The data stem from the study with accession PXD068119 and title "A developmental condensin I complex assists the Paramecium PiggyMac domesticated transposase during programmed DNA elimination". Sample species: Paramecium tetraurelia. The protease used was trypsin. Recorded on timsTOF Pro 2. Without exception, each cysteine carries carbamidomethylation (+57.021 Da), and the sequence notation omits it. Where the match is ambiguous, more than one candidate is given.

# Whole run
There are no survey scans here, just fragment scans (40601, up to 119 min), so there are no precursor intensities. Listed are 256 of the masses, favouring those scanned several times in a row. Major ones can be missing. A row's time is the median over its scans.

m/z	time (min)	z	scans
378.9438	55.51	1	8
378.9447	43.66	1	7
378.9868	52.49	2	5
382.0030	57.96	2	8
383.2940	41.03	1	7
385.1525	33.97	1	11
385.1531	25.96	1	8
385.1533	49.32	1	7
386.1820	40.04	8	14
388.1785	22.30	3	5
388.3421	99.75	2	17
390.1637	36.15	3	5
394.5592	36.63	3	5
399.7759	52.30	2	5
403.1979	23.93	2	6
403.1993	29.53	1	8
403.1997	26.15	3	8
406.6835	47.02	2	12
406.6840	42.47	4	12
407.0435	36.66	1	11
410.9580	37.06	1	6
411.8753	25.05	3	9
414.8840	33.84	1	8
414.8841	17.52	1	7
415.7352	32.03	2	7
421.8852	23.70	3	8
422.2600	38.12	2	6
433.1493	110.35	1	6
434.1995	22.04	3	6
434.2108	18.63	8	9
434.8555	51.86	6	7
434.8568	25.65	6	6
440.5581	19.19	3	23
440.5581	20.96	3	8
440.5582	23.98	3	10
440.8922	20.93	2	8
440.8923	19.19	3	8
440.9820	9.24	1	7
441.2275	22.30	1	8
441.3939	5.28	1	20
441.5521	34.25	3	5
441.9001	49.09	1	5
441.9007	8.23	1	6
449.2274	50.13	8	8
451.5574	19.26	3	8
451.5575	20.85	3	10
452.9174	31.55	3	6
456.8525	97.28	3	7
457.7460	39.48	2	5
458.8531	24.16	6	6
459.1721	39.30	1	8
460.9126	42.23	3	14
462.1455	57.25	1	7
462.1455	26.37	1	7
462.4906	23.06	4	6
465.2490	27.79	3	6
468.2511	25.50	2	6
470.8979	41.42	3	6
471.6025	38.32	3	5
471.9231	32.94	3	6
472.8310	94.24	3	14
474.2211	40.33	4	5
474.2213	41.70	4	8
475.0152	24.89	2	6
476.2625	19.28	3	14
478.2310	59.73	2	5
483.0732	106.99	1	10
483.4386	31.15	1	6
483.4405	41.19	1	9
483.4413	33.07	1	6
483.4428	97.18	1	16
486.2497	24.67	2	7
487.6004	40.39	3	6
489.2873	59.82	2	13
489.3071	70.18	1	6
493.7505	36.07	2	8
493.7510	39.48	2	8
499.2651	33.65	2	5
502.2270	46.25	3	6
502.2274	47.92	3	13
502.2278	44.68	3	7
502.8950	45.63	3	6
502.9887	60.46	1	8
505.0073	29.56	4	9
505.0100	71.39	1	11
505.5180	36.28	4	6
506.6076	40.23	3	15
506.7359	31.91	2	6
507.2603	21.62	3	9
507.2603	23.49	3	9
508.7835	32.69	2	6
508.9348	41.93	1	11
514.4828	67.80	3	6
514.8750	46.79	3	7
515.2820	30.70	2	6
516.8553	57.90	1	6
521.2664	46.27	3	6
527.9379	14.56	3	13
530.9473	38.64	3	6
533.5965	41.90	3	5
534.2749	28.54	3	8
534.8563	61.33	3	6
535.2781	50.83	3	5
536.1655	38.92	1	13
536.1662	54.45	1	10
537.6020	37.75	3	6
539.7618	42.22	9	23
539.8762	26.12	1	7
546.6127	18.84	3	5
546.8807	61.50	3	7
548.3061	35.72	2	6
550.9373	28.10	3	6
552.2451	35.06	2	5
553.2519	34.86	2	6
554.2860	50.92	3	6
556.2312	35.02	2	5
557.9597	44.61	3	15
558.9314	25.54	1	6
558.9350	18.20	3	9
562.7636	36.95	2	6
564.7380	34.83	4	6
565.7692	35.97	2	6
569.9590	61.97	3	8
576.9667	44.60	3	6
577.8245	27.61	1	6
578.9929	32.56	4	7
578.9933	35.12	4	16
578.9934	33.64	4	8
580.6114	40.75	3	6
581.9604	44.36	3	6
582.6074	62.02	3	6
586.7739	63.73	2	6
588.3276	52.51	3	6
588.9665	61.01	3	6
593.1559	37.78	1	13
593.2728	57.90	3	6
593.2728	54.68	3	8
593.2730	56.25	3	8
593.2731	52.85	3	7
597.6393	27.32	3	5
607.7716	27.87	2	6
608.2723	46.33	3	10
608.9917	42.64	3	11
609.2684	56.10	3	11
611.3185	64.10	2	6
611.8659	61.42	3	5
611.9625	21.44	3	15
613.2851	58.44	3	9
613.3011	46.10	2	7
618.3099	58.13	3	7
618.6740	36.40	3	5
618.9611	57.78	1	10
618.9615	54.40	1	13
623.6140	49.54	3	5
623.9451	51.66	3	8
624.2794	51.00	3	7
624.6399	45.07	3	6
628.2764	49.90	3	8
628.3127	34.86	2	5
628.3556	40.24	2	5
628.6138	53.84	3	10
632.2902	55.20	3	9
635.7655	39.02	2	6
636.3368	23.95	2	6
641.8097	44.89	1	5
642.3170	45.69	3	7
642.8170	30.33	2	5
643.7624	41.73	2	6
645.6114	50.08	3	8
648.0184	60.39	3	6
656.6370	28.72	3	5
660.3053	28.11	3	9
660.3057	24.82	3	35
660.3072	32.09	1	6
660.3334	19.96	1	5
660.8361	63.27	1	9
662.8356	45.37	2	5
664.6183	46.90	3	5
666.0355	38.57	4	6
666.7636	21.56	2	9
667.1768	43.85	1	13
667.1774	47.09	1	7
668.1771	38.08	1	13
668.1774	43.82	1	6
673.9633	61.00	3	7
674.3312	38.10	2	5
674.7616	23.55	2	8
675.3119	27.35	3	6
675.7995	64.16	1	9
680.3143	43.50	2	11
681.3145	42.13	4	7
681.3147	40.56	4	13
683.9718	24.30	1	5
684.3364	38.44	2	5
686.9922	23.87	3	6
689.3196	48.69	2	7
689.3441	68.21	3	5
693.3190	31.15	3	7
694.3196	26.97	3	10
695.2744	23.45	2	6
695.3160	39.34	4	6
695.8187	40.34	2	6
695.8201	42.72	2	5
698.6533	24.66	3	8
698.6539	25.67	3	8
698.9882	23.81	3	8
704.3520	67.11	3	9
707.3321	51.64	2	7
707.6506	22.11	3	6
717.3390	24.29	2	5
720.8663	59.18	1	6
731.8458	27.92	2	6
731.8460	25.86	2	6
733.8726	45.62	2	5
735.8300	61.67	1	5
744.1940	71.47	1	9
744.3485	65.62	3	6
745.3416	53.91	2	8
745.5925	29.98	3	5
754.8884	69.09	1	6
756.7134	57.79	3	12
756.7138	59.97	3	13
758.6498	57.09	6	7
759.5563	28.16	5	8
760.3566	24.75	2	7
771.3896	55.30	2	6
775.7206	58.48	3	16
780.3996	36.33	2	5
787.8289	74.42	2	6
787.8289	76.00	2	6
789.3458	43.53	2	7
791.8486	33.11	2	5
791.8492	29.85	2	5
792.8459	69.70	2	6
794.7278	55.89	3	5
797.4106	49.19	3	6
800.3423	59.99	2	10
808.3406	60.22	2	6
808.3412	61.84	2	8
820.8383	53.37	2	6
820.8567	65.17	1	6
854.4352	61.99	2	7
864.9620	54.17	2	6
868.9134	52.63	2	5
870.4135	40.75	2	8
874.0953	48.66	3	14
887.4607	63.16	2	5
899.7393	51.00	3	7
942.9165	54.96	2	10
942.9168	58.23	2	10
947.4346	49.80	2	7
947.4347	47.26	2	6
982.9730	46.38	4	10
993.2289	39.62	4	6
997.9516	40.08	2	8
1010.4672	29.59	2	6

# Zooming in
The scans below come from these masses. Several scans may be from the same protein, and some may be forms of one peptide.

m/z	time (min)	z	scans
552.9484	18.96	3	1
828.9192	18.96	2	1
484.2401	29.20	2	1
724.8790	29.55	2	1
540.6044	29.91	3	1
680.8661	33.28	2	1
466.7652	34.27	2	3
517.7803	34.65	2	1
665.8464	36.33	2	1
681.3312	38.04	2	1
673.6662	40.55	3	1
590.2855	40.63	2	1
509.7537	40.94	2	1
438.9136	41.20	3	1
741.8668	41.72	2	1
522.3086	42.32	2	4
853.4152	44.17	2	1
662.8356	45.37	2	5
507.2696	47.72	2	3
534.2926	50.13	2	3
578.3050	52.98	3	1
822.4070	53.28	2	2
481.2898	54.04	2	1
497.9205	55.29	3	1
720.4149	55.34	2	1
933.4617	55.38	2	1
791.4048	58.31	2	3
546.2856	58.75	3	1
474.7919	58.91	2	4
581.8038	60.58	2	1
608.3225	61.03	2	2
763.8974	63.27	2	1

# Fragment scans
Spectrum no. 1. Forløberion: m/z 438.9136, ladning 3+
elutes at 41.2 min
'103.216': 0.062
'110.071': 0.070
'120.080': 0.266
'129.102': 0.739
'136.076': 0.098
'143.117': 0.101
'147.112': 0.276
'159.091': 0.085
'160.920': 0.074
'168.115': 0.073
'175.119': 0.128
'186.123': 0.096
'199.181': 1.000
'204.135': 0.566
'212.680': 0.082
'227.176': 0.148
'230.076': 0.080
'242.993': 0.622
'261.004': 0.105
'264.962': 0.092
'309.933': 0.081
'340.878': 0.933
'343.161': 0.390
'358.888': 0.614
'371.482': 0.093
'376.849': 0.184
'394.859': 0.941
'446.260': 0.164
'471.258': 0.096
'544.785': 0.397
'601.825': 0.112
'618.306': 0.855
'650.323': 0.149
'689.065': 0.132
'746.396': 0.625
Best match: LLNDLKGDLEGK (prob. 95%)
Annotated peaks:
129.10 y1-H2O
147.11 y1
186.12 y2-H2O
199.18 a2
204.14 y2
227.18 b2
343.16 int. LND
446.26 y4
471.26 int. NDLK
544.79 y10++
618.31 y6
746.40 y7

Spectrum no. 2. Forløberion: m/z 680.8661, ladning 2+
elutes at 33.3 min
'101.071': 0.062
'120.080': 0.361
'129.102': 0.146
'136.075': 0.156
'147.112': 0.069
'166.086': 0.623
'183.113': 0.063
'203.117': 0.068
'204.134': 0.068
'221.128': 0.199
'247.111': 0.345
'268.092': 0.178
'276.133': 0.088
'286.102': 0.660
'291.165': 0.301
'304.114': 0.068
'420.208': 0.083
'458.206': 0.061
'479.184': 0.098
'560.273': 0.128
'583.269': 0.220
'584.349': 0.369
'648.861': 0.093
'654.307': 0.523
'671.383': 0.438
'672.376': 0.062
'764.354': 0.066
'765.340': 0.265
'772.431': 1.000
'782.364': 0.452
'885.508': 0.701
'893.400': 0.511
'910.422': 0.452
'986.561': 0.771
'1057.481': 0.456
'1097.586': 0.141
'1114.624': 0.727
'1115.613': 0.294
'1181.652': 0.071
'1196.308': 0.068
Best match: VM[Oxidation]QTLTSPNVVR (prob. 99%)
Annotated peaks:
101.07 imm Q
183.11 b2-CH4SO
247.11 b2
458.21 b4-H2O
584.35 y5
671.38 y6
772.43 y7
885.51 y8
986.56 y9
1097.59 y10-NH3
1114.62 y10

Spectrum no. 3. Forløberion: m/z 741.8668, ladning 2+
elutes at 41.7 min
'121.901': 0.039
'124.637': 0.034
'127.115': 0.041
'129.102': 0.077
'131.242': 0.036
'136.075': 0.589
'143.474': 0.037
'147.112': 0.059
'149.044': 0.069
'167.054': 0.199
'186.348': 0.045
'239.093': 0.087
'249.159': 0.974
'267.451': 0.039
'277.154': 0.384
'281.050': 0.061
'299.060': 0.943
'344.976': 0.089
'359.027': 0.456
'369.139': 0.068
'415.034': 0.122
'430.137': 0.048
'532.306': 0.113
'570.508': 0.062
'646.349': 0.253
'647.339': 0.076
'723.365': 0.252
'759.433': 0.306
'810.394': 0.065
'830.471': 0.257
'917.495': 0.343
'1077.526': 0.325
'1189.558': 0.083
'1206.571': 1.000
Best match: YIECSALNGTNLK (prob. 50%) / YIECSALNGTNIK (prob. 50%)
I/L variants: identical fragment masses.
Annotated peaks, taking the likeliest candidate:
129.10 y1-H2O
136.08 imm Y
147.11 y1
249.16 a2
277.15 b2
532.31 y5
646.35 y6
759.43 y7
830.47 y8
917.50 y9
1077.53 y10
1206.57 y11

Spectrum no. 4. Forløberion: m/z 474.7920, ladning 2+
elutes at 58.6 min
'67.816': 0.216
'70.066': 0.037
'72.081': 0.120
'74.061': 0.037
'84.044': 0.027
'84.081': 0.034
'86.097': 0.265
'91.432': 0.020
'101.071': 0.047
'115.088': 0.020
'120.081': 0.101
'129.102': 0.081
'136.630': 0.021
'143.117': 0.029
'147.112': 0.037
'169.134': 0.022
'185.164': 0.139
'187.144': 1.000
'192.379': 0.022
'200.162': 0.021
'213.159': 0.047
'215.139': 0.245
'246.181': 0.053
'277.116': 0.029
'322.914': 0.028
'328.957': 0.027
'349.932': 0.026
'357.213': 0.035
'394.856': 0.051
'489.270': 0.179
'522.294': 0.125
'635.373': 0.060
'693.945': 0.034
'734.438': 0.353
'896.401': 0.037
Best match: TIVIFEVK (prob. 98%)
Annotated peaks:
72.08 imm V
74.06 a1
84.04 imm E-H2O
84.08 imm K-NH3
86.10 imm L/I
120.08 imm F
129.10 y1-H2O
147.11 y1
185.16 int. IV-CO
187.14 a2
213.16 int. IV
215.14 b2
246.18 y2
277.12 int. FE
357.21 y3-H2O
489.27 int. VIFE
522.29 y4
635.37 y5
734.44 y6

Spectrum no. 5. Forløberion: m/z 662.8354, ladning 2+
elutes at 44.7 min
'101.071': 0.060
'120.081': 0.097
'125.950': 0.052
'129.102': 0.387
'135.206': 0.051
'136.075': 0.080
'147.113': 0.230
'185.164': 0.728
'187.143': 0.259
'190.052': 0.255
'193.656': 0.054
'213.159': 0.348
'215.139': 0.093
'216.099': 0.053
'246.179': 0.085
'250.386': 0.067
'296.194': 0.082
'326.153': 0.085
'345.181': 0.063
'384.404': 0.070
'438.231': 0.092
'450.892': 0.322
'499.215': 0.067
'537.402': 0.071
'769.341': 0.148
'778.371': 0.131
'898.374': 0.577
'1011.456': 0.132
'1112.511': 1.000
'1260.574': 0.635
Best match: IVTLESEDGSFK (prob. 99%)
Annotated peaks:
120.08 imm F
129.10 y1-H2O
147.11 y1
185.16 a2
187.14 int. TL-CO
213.16 b2
215.14 int. TL
296.19 b3-H2O
438.23 y4
769.34 y7
898.37 y8
1011.46 y9
1112.51 y10

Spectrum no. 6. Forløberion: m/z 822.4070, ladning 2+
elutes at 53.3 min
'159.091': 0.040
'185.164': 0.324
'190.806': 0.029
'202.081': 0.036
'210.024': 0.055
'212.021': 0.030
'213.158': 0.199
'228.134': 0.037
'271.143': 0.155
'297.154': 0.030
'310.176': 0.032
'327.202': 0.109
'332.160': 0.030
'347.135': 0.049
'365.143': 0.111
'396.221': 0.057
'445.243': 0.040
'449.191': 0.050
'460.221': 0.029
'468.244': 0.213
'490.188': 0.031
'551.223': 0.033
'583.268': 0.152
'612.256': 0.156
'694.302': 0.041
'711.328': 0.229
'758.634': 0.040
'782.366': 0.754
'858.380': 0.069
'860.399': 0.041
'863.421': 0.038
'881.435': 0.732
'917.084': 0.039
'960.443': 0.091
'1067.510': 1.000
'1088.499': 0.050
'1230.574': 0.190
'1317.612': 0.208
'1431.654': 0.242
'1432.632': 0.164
Best match: VLNSYWVAQDGTYK (prob. 99%)
Annotated peaks:
159.09 imm W
185.16 a2
202.08 int. NS
213.16 b2
228.13 int. LN
310.18 y2
327.20 b3
347.14 int. NSY-H2O
365.14 int. NSY
396.22 b4-H2O
468.24 y4
551.22 int. NSYW
583.27 y5
694.30 y6-NH3
711.33 y6
782.37 y7
863.42 y8-H2O
881.44 y8
1067.51 y9
1230.57 y10
1317.61 y11
1431.65 y12

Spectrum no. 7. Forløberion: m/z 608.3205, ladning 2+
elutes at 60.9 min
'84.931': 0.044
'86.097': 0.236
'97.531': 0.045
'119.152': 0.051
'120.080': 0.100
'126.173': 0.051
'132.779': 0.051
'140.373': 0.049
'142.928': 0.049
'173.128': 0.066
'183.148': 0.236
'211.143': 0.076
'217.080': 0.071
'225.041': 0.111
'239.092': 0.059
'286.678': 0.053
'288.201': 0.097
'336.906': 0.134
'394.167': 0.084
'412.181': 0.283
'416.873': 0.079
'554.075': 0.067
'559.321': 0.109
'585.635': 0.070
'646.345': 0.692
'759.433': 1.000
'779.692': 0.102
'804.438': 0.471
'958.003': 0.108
Best match: DGNGLISAAELR (prob. 90%)
Annotated peaks:
86.10 imm L/I
288.20 y2
559.32 y5
646.35 y6
759.43 y7

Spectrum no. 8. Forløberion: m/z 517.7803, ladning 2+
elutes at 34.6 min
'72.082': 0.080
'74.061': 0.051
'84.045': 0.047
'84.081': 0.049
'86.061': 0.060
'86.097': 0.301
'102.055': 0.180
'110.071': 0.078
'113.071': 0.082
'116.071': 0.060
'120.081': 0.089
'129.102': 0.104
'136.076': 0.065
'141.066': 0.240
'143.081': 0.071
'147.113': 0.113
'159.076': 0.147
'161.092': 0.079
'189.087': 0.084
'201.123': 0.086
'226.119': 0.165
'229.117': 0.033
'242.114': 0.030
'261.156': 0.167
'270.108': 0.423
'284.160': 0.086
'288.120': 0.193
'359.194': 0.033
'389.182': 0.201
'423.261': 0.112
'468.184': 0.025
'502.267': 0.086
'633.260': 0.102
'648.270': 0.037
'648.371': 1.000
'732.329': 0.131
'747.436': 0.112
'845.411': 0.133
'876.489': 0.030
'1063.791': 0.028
Best match: GTEVPQYLK (prob. 99%)
Annotated peaks:
72.08 imm V
74.06 imm T
84.05 imm E-H2O
84.08 imm K-NH3
86.10 imm L/I
102.06 imm E
129.10 y1-H2O
136.08 imm Y
141.07 b2-H2O
147.11 y1
159.08 b2
201.12 int. EV-CO
226.12 int. PQ
229.12 int. EV
270.11 b3-H2O
288.12 b3
389.18 int. PQY
423.26 y3
502.27 int. PQYL
648.37 y5
747.44 y6
876.49 y7

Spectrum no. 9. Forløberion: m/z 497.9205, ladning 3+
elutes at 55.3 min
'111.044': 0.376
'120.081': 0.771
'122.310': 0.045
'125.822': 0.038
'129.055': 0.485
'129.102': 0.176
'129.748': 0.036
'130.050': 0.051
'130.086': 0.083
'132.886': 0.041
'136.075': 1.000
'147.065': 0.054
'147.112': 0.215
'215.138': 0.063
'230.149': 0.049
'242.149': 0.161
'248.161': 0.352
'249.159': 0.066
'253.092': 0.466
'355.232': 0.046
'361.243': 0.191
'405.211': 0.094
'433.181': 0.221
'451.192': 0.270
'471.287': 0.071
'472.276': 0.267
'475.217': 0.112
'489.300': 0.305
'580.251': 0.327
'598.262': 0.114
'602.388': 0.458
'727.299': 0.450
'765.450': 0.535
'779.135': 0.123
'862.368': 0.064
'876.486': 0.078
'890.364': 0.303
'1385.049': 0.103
Best match: DHPTFEYLQLTK (prob. 99%)
Annotated peaks:
120.08 imm F
129.10 y1-H2O
130.09 y1-NH3
136.08 imm Y
147.11 y1
215.14 int. LT
230.15 y2-H2O
242.15 int. LQ
248.16 y2
253.09 b2
355.23 int. LQL
361.24 y3
405.21 int. YLQ
433.18 b4-H2O
451.19 b4
471.29 y4-H2O
472.28 y4-NH3
475.22 int. PTFE
489.30 y4
580.25 b5-H2O
598.26 b5
602.39 y5
727.30 b6
765.45 y6
862.37 a7
876.49 y7-H2O
890.36 b7

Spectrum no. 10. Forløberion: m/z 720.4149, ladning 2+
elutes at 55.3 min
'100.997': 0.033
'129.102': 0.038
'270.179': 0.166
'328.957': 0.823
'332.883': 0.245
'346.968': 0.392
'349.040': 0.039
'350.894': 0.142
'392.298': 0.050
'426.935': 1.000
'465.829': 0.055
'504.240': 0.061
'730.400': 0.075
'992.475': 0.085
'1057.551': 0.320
Best match: GVLIGNGVLINNEK (prob. 90%)
Annotated peaks:
129.10 a2
270.18 b3
504.24 y4
730.40 y6
1057.55 y10

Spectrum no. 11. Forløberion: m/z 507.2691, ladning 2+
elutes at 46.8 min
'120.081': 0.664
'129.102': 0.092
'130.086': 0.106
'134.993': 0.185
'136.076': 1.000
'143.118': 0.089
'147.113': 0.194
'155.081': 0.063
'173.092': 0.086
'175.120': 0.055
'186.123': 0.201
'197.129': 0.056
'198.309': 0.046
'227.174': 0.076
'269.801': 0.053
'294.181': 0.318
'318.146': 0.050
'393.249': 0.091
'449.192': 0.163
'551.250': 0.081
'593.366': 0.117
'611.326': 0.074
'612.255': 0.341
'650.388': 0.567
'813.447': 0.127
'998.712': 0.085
Best match: EAYGSIVFK (prob. 99%)
Annotated peaks:
120.08 imm F
129.10 y1-H2O
130.09 y1-NH3
136.08 imm Y
147.11 y1
173.09 a2
294.18 y2
393.25 y3
593.37 y5
650.39 y6
813.45 y7

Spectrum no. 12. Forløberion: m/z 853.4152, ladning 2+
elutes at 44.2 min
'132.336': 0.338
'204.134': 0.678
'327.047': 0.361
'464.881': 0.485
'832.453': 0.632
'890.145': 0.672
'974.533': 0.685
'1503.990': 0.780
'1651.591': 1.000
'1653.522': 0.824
Best match: ESTDALDAAGNTTAAIGK (prob. 60%)
Annotated peaks:
204.13 y2
832.45 y9
974.53 y11

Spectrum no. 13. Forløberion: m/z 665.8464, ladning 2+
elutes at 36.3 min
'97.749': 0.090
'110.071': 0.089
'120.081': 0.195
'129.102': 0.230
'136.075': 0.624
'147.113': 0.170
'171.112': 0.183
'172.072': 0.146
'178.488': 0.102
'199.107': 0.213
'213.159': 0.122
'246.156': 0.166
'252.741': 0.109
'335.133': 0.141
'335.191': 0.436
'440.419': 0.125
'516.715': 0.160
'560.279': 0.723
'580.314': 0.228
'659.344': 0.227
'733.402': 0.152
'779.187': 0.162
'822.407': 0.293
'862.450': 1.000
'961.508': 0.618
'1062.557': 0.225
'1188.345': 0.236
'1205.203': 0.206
Best match: GNPTVEADVITSK (prob. 99%)
Annotated peaks:
129.10 y1-H2O
147.11 y1
171.11 int. PT-CO
172.07 b2
199.11 int. PT
213.16 int. VI
335.19 y3
580.31 y11++
733.40 y7
862.45 y8
961.51 y9
1062.56 y10

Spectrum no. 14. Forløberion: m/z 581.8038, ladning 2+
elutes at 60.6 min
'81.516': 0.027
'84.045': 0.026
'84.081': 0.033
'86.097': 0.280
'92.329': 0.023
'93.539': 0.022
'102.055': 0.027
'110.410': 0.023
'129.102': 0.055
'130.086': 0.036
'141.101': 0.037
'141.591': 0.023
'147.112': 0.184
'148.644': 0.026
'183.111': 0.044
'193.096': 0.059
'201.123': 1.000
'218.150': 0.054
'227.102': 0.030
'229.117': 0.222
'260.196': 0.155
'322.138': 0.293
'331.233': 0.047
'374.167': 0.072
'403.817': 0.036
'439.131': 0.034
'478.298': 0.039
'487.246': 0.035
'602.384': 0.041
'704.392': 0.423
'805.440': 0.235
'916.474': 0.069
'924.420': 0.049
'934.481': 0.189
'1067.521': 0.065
Best match: DLETPEFLAK (prob. 99%)
Annotated peaks:
84.05 imm E-H2O
84.08 imm K-NH3
86.10 imm L/I
102.06 imm E
129.10 y1-H2O
130.09 y1-NH3
147.11 y1
201.12 a2
218.15 y2
227.10 int. PE
229.12 b2
331.23 y3
374.17 int. PEF
478.30 y4
704.39 y6
805.44 y7
916.47 y8-H2O
934.48 y8

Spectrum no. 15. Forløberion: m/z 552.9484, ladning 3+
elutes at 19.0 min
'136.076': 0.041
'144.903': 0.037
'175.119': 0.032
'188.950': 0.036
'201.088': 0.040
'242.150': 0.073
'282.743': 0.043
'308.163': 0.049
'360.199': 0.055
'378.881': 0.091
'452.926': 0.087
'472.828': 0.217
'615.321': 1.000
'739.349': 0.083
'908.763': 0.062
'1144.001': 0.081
Best match: AAVAEAQATTQPSAGQR (prob. 90%)
Annotated peaks:
175.12 y1
201.09 int. AE
242.15 b3
308.16 y6++
360.20 y3
615.32 y6

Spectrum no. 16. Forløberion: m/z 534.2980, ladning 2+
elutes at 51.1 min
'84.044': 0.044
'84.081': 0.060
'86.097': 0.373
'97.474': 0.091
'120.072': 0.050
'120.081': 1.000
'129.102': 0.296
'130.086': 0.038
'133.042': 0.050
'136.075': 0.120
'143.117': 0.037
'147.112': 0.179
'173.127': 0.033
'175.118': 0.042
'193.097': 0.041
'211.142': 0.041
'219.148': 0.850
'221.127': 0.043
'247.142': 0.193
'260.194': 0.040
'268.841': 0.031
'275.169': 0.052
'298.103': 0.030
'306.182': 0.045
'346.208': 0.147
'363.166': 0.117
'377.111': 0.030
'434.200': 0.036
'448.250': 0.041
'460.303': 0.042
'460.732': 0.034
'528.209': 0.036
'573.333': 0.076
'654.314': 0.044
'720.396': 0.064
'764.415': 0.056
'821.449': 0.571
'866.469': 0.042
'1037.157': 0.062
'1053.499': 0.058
Best match: FVTFNIAQK (prob. 99%)
Annotated peaks:
84.04 imm Q-NH3
84.08 imm K-NH3
86.10 imm L/I
120.08 imm F
129.10 y1-H2O
130.09 y1-NH3
147.11 y1
219.15 a2
247.14 b2
275.17 y2
346.21 y3
363.17 int. TFN
573.33 y5
720.40 y6
821.45 y7

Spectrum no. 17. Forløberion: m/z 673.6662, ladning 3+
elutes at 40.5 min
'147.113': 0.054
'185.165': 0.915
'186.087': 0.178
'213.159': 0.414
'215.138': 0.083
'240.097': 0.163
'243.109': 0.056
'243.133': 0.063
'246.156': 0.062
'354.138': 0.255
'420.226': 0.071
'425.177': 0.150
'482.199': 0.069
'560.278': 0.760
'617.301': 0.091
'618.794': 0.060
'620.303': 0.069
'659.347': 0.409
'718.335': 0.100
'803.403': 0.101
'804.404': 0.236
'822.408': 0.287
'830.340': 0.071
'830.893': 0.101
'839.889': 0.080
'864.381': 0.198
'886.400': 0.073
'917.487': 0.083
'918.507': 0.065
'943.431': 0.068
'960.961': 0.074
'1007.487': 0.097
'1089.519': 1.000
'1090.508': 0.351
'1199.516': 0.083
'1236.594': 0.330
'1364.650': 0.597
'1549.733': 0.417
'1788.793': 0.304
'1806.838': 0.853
Best match: VLEQNAGAFPKDEAECLK (prob. 99%)
Annotated peaks:
147.11 y1
185.17 a2
186.09 int. NA
213.16 b2
215.14 int. LE-CO
243.11 int. QN
243.13 int. LE
420.23 y3
618.79 y10++
620.30 y5
718.34 y13++
830.89 y15-NH3++
864.38 y7
1089.52 y9
1236.59 y10
1364.65 y12
1549.73 y14
1788.79 y16-H2O
1806.84 y16

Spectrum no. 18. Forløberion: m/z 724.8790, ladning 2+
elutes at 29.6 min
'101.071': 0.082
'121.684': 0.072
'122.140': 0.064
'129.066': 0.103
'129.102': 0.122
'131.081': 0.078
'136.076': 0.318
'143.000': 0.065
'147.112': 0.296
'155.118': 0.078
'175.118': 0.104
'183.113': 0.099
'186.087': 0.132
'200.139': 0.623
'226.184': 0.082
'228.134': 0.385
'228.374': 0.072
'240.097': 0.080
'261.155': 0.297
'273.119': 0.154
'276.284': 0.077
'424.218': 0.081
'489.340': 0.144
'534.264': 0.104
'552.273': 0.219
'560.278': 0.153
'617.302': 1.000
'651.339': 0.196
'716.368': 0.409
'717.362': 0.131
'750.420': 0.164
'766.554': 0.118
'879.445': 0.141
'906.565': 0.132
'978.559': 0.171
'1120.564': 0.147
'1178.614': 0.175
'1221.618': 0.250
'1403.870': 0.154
Best match: NLTNQQVVQYNK (prob. 99%)
Annotated peaks:
101.07 imm Q
129.10 y1-H2O
136.08 imm Y
147.11 y1
200.14 a2
228.13 b2
261.16 y2
424.22 y3
534.26 y4-H2O
552.27 y4
651.34 y5
716.37 precursor-NH3++
750.42 y6
1120.56 y9
1221.62 y10

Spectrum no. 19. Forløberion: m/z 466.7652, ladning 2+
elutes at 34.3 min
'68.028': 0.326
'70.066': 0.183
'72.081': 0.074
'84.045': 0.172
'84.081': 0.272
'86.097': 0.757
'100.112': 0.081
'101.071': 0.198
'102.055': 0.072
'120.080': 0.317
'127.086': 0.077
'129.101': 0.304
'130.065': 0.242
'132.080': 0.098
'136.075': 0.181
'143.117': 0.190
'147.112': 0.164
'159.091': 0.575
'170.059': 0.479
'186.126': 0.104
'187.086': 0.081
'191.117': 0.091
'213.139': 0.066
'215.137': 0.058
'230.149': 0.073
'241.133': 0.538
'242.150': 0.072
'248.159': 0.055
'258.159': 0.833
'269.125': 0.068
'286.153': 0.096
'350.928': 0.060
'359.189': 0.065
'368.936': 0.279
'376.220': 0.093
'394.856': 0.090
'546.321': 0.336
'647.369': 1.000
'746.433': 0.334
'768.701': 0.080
Best match: WVTGLQTK (prob. 99%)
Annotated peaks:
72.08 imm V
84.05 imm Q-NH3
84.08 imm K-NH3
86.10 imm L/I
101.07 imm Q
129.10 y1-H2O
147.11 y1
159.09 imm W
230.15 y2-H2O
242.15 int. LQ
248.16 y2
258.16 a2
286.15 b2
359.19 y3-NH3
376.22 y3
546.32 y5
647.37 y6
746.43 y7

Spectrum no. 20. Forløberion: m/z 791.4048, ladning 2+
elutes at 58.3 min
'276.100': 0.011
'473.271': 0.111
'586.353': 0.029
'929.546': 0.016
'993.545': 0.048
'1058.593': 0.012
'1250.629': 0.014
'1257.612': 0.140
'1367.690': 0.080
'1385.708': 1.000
Best match: LAM[Oxidation]QEFM[Oxidation]ILPTGAK (prob. 90%)
Annotated peaks:
473.27 y5
586.35 y6
929.55 y9-CH4SO
993.55 y9
1058.59 y10-CH4SO
1250.63 y11

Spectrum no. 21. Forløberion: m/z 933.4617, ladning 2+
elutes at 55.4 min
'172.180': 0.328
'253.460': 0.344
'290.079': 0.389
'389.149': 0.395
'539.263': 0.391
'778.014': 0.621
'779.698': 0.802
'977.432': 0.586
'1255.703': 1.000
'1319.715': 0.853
Best match: ECVGTPIYM[Oxidation]SPQILNK (prob. 25%)
Annotated peaks:
290.08 b2
389.15 b3
1255.70 y11-CH4SO
1319.72 y11

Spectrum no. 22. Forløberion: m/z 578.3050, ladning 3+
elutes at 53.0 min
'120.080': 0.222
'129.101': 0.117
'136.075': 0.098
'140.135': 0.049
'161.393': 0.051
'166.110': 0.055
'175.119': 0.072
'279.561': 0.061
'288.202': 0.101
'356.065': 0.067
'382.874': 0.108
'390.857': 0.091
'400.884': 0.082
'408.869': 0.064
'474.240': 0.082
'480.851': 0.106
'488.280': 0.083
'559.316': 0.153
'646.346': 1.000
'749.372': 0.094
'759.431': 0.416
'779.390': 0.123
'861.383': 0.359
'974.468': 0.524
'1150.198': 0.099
Compared with scan 7, this peptide measures about 517.27 Da heavier. The peaks in common include that scan's y2, y5, y6 and y7.
Best match: VFDRDGNGLISAAELR (prob. 90%)
Annotated peaks:
120.08 imm F
175.12 y1
288.20 y2
488.28 y4
559.32 y5
646.35 y6
759.43 y7
861.38 b8
974.47 b9

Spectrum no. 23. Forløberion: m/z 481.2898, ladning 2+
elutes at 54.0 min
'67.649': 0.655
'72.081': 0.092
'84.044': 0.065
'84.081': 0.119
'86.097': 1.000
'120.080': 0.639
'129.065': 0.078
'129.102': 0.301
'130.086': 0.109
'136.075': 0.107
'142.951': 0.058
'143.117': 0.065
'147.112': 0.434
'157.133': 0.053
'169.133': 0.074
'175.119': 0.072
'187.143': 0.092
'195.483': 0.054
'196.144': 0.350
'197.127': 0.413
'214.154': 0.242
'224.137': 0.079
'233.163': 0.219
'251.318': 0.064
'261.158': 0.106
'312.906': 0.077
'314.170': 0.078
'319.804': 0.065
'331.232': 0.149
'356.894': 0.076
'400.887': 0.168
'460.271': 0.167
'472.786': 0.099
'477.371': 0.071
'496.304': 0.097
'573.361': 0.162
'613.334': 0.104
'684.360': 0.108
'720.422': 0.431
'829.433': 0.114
Best match: QIFLEAIK (prob. 95%)
Annotated peaks:
84.04 imm E-H2O
84.08 imm K-NH3
86.10 imm L/I
120.08 imm F
129.10 y1-H2O
130.09 y1-NH3
147.11 y1
214.15 a2
224.14 b2-H2O
233.16 int. IF-CO
261.16 int. IF
314.17 int. LEA
331.23 y3
460.27 y4
573.36 y5
613.33 b5-H2O
684.36 b6-H2O
720.42 y6

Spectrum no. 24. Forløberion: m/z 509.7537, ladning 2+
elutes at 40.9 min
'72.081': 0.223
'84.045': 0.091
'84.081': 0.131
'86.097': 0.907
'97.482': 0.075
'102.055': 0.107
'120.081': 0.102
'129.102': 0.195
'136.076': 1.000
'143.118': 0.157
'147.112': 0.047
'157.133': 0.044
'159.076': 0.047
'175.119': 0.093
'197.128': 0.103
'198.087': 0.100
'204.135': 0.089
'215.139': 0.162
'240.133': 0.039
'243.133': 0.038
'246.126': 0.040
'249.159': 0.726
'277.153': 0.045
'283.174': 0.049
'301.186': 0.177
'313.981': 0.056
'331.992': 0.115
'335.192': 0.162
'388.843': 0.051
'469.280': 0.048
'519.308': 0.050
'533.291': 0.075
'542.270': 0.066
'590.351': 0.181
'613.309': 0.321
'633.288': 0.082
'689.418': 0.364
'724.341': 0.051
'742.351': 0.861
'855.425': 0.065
Best match: YIEAGFYR (prob. 99%)
Annotated peaks:
84.05 imm E-H2O
86.10 imm L/I
102.06 imm E
120.08 imm F
136.08 imm Y
175.12 y1
215.14 int. IE-CO
243.13 int. IE
249.16 a2
277.15 b2
542.27 y4
613.31 y5
724.34 y6-H2O
742.35 y6
855.43 y7
Further peaks fit a co-eluting peptide: GTGIVAAITSK (2+, m/z 509.30): y1 147.11, b2 159.08, y3 335.19, y5 519.31, y6 590.35, y7 689.42

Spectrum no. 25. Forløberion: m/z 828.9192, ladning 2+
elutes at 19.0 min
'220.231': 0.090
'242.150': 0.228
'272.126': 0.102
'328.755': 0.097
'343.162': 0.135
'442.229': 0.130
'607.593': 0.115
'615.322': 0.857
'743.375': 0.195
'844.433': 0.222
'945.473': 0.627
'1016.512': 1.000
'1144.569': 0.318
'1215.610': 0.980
Best match: AAVAEAQATTQPSAGQR (prob. 99%)
Annotated peaks:
242.15 b3
272.13 int. AEA
442.23 b5
615.32 y6
743.38 y7
844.43 y8
945.47 y9
1016.51 y10
1144.57 y11
1215.61 y12

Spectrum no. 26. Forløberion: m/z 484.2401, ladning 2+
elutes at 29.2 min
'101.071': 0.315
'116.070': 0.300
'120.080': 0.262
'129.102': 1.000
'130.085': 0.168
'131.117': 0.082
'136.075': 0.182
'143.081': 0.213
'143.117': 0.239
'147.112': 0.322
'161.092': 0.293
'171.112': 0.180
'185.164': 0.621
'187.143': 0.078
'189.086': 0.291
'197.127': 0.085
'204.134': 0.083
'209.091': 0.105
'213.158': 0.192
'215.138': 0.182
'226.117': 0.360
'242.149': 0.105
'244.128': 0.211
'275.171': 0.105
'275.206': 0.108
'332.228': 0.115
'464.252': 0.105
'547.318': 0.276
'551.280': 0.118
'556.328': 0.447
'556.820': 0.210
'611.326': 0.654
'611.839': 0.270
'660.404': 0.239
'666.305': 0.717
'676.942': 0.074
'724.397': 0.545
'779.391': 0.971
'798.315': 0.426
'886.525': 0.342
Best match: STLDEFQK (prob. 98%)
Annotated peaks:
101.07 imm Q
120.08 imm F
129.10 y1-H2O
130.09 y1-NH3
147.11 y1
161.09 a2
189.09 b2
275.17 y2
551.28 y4
666.31 y5
779.39 y6

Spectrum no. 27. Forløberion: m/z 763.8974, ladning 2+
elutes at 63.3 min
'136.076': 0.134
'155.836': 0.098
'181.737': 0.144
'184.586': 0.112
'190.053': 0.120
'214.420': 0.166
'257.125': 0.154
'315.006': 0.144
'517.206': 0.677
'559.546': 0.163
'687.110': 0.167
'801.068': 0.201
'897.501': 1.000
Best match: [Acetyl]-M[Oxidation]QQAIPNITPEVK (prob. 90%)
Annotated peaks:
190.05 b1
257.13 int. QQ
517.21 b4
897.50 y8

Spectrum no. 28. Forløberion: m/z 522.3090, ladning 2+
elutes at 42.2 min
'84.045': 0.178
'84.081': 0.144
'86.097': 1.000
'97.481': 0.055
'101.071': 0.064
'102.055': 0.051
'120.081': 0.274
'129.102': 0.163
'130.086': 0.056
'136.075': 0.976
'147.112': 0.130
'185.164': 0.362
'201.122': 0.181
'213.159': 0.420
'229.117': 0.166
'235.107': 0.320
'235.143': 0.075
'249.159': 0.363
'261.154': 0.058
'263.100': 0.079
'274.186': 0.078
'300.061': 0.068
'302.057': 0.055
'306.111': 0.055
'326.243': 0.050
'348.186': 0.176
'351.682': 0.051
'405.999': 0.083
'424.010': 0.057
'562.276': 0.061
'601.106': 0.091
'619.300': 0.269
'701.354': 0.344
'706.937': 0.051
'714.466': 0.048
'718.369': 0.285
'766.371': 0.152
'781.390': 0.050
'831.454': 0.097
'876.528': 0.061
Best match: LVIVGDGSVGK (prob. 90%)
Annotated peaks:
84.08 imm K-NH3
86.10 imm L/I
129.10 y1-H2O
130.09 y1-NH3
147.11 y1
185.16 a2
213.16 b2
326.24 b3
562.28 y6
619.30 y7
718.37 y8
831.45 y9

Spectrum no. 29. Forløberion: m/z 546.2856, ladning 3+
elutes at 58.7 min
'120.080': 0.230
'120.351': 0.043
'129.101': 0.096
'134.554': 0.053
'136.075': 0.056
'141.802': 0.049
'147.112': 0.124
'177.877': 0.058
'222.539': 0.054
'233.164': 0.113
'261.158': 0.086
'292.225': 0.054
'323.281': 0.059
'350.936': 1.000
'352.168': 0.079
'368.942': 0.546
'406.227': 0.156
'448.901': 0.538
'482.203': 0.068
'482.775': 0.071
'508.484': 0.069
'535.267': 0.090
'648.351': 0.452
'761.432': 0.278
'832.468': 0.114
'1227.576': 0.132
Best match: IFEATDQALLESTAK (prob. 99%)
Annotated peaks:
120.08 imm F
129.10 y1-H2O
147.11 y1
233.16 a2
261.16 b2
406.23 y4
535.27 y5
648.35 y6
761.43 y7
832.47 y8

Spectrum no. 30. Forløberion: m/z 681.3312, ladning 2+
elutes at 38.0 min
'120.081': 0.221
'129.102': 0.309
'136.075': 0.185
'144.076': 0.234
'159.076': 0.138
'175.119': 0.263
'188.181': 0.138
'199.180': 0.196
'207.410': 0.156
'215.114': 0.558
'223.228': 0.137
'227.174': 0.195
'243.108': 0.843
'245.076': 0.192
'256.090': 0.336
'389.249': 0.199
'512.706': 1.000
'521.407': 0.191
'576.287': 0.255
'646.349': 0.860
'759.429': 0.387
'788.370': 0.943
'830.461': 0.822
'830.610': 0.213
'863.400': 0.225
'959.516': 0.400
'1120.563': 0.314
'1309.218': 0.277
Best match: ASDEEALQETIR (prob. 99%)
Annotated peaks:
159.08 b2
175.12 y1
256.09 b3-H2O
389.25 y3
646.35 y5
759.43 y6
830.46 y7
959.52 y8

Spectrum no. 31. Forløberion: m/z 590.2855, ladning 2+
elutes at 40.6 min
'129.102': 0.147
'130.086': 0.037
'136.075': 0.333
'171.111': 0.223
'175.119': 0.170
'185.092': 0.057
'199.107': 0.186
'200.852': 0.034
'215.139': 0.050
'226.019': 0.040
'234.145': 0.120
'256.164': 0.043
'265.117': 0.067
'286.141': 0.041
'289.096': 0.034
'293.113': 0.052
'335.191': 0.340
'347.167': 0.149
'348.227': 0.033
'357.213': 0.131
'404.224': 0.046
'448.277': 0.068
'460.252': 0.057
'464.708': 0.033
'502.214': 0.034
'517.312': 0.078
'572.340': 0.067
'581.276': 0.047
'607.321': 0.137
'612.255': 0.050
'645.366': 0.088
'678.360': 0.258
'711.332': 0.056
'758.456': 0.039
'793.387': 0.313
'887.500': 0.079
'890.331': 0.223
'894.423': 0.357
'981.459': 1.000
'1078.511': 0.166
Best match: TPSTDAFLGDR (prob. 99%)
Annotated peaks:
171.11 a2
175.12 y1
185.09 int. PS
199.11 b2
286.14 b3
347.17 y3
460.25 y4
502.21 b5
581.28 precursor-H2O++
607.32 y5
678.36 y6
793.39 y7
894.42 y8
981.46 y9
1078.51 y10

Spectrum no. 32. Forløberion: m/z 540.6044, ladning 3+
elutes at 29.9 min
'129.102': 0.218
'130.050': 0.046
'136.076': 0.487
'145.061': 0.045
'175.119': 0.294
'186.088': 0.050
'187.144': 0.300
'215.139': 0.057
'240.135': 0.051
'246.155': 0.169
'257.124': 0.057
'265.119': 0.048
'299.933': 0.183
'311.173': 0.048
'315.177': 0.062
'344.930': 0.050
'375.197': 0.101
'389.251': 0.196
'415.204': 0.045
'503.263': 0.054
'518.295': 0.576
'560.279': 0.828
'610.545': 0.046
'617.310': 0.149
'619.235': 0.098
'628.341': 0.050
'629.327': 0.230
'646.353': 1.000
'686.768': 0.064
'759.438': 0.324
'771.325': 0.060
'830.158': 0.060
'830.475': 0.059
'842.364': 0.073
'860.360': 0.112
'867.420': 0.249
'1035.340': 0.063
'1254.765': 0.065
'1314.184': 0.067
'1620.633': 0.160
Best match: EKASDEEALQETIR picked at isotope +1 (prob. 90%)
Annotated peaks:
175.12 y1
187.14 int. TI-CO
215.14 int. TI
240.14 b2-H2O
311.17 b3-H2O
389.25 y3
518.30 y4
628.34 y5-H2O
629.33 y5-NH3
646.35 y5
759.44 y6
830.48 y7
860.36 b8

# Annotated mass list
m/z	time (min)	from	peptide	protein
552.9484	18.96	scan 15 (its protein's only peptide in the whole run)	AAVAEAQATTQPSAGQR	Uncharacterized protein (A0E6I7) (rests on one peptide)
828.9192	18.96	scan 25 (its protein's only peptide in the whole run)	AAVAEAQATTQPSAGQR	Uncharacterized protein (A0E6I7) (rests on one peptide)
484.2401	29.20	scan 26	STLDEFQK	Uncharacterized protein (A0BX54)
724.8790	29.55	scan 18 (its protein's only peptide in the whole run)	NLTNQQVVQYNK	Prefoldin subunit 2 (A0D1Q9) (rests on one peptide)
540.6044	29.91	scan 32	EKASDEEALQETIR picked at isotope +1	Trichocyst matrix protein (A0E0A5)
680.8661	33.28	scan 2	VM[Oxidation]QTLTSPNVVR	Uncharacterized protein (A0CDD7)
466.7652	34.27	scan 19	WVTGLQTK	Uncharacterized protein (A0BUA9)
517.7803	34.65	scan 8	GTEVPQYLK	Uncharacterized protein (A0BUV0)
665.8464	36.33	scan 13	GNPTVEADVITSK	phosphopyruvate hydratase (Q3SEB6)
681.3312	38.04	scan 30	ASDEEALQETIR	Trichocyst matrix protein (A0E0A5)
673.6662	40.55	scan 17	VLEQNAGAFPKDEAECLK	Uncharacterized protein (A0BX54)
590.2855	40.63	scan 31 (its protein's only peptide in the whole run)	TPSTDAFLGDR	LamG-like jellyroll fold domain-containing protein (A0DH22) (rests on one peptide)
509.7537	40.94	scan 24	YIEAGFYR	H(+)-exporting diphosphatase (A0BDN4)
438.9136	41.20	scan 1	LLNDLKGDLEGK	Trichocyst matrix protein (A0E0A5)
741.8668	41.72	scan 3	YIECSALNGTNLK (I or L uncertain)	Uncharacterized protein (A0DH45)
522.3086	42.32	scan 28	LVIVGDGSVGK	Uncharacterized protein (A0DH45)
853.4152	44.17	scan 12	ESTDALDAAGNTTAAIGK (uncertain)	H(+)-exporting diphosphatase (A0BDN4), if the peptide is right
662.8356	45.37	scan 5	IVTLESEDGSFK	Uncharacterized protein (A0BUA9)
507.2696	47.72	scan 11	EAYGSIVFK	Uncharacterized protein (A0C372)
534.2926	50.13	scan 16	FVTFNIAQK	Uncharacterized protein (A0DH45)
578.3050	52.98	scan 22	VFDRDGNGLISAAELR	CAM
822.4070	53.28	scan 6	VLNSYWVAQDGTYK	Ribosomal protein L15 (A0BVY0)
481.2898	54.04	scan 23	QIFLEAIK	a variant or close relative of Uncharacterized protein (A0DH45)
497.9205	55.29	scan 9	DHPTFEYLQLTK	Uncharacterized protein (A0BUV0)
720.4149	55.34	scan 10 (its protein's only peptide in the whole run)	GVLIGNGVLINNEK	Carboxypeptidase (A0CSE4) (rests on one peptide)
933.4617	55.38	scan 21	ECVGTPIYM[Oxidation]SPQILNK (only a guess)	Uncharacterized protein (A0CDD7), if the peptide is right
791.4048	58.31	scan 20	LAM[Oxidation]QEFM[Oxidation]ILPTGAK	phosphopyruvate hydratase (Q3SEB6)
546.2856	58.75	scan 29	IFEATDQALLESTAK	Translation elongation factor EF1B beta/delta subunit guanine nucleotide exchange domain-containing protein (A0BNC9)
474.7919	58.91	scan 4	TIVIFEVK	Translation elongation factor EF1B beta/delta subunit guanine nucleotide exchange domain-containing protein (A0BNC9)
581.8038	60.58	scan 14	DLETPEFLAK	Uncharacterized protein (A0BUV0)
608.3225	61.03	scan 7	DGNGLISAAELR	CAM
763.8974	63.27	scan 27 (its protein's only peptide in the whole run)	[Acetyl]-M[Oxidation]QQAIPNITPEVK	NADH-ubiquinone oxidoreductase 21kDa subunit N-terminal domain-containing protein (A0BPA3) (rests on one peptide)

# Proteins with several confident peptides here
- Scans 1, 30 and 32: 3 peptides of Trichocyst matrix protein (GSPATT00021890001, A0E0A5). These scans cover residues 82-93 and 297-310 of its 385 residues.
- Scans 3, 16, 23 and 28: 4 peptides of Uncharacterized protein (GSPATT00016748001, A0DH45) or of its close relatives.
- Scans 4 and 29: 2 peptides of Translation elongation factor EF1B beta/delta subunit guanine nucleotide exchange domain-containing protein (GSPATT00030684001, A0BNC9). These scans cover residues 141-163 of its 230 residues.
- Scans 5 and 19: 2 peptides of Uncharacterized protein (GSPATT00032358001, A0BUA9). These scans cover residues 170-181 and 239-246 of its 253 residues.
- Scans 7 and 22: 2 peptides of Calmodulin (CAM, P07463). These scans cover residues 92-107 of its 149 residues.
- Scans 8, 9 and 14: 3 peptides of Uncharacterized protein (GSPATT00005563001, A0BUV0). These scans cover residues 37-46 and 367-387 of its 425 residues.
- Scans 13 and 20: 2 peptides of phosphopyruvate hydratase (IBLD0042, Q3SEB6). These scans cover residues 23-35 and 176-189 of its 449 residues.
- Scans 17 and 26: 2 peptides of Uncharacterized protein (GSPATT00032973001, A0BX54). These scans cover residues 62-69 and 108-125 of its 160 residues.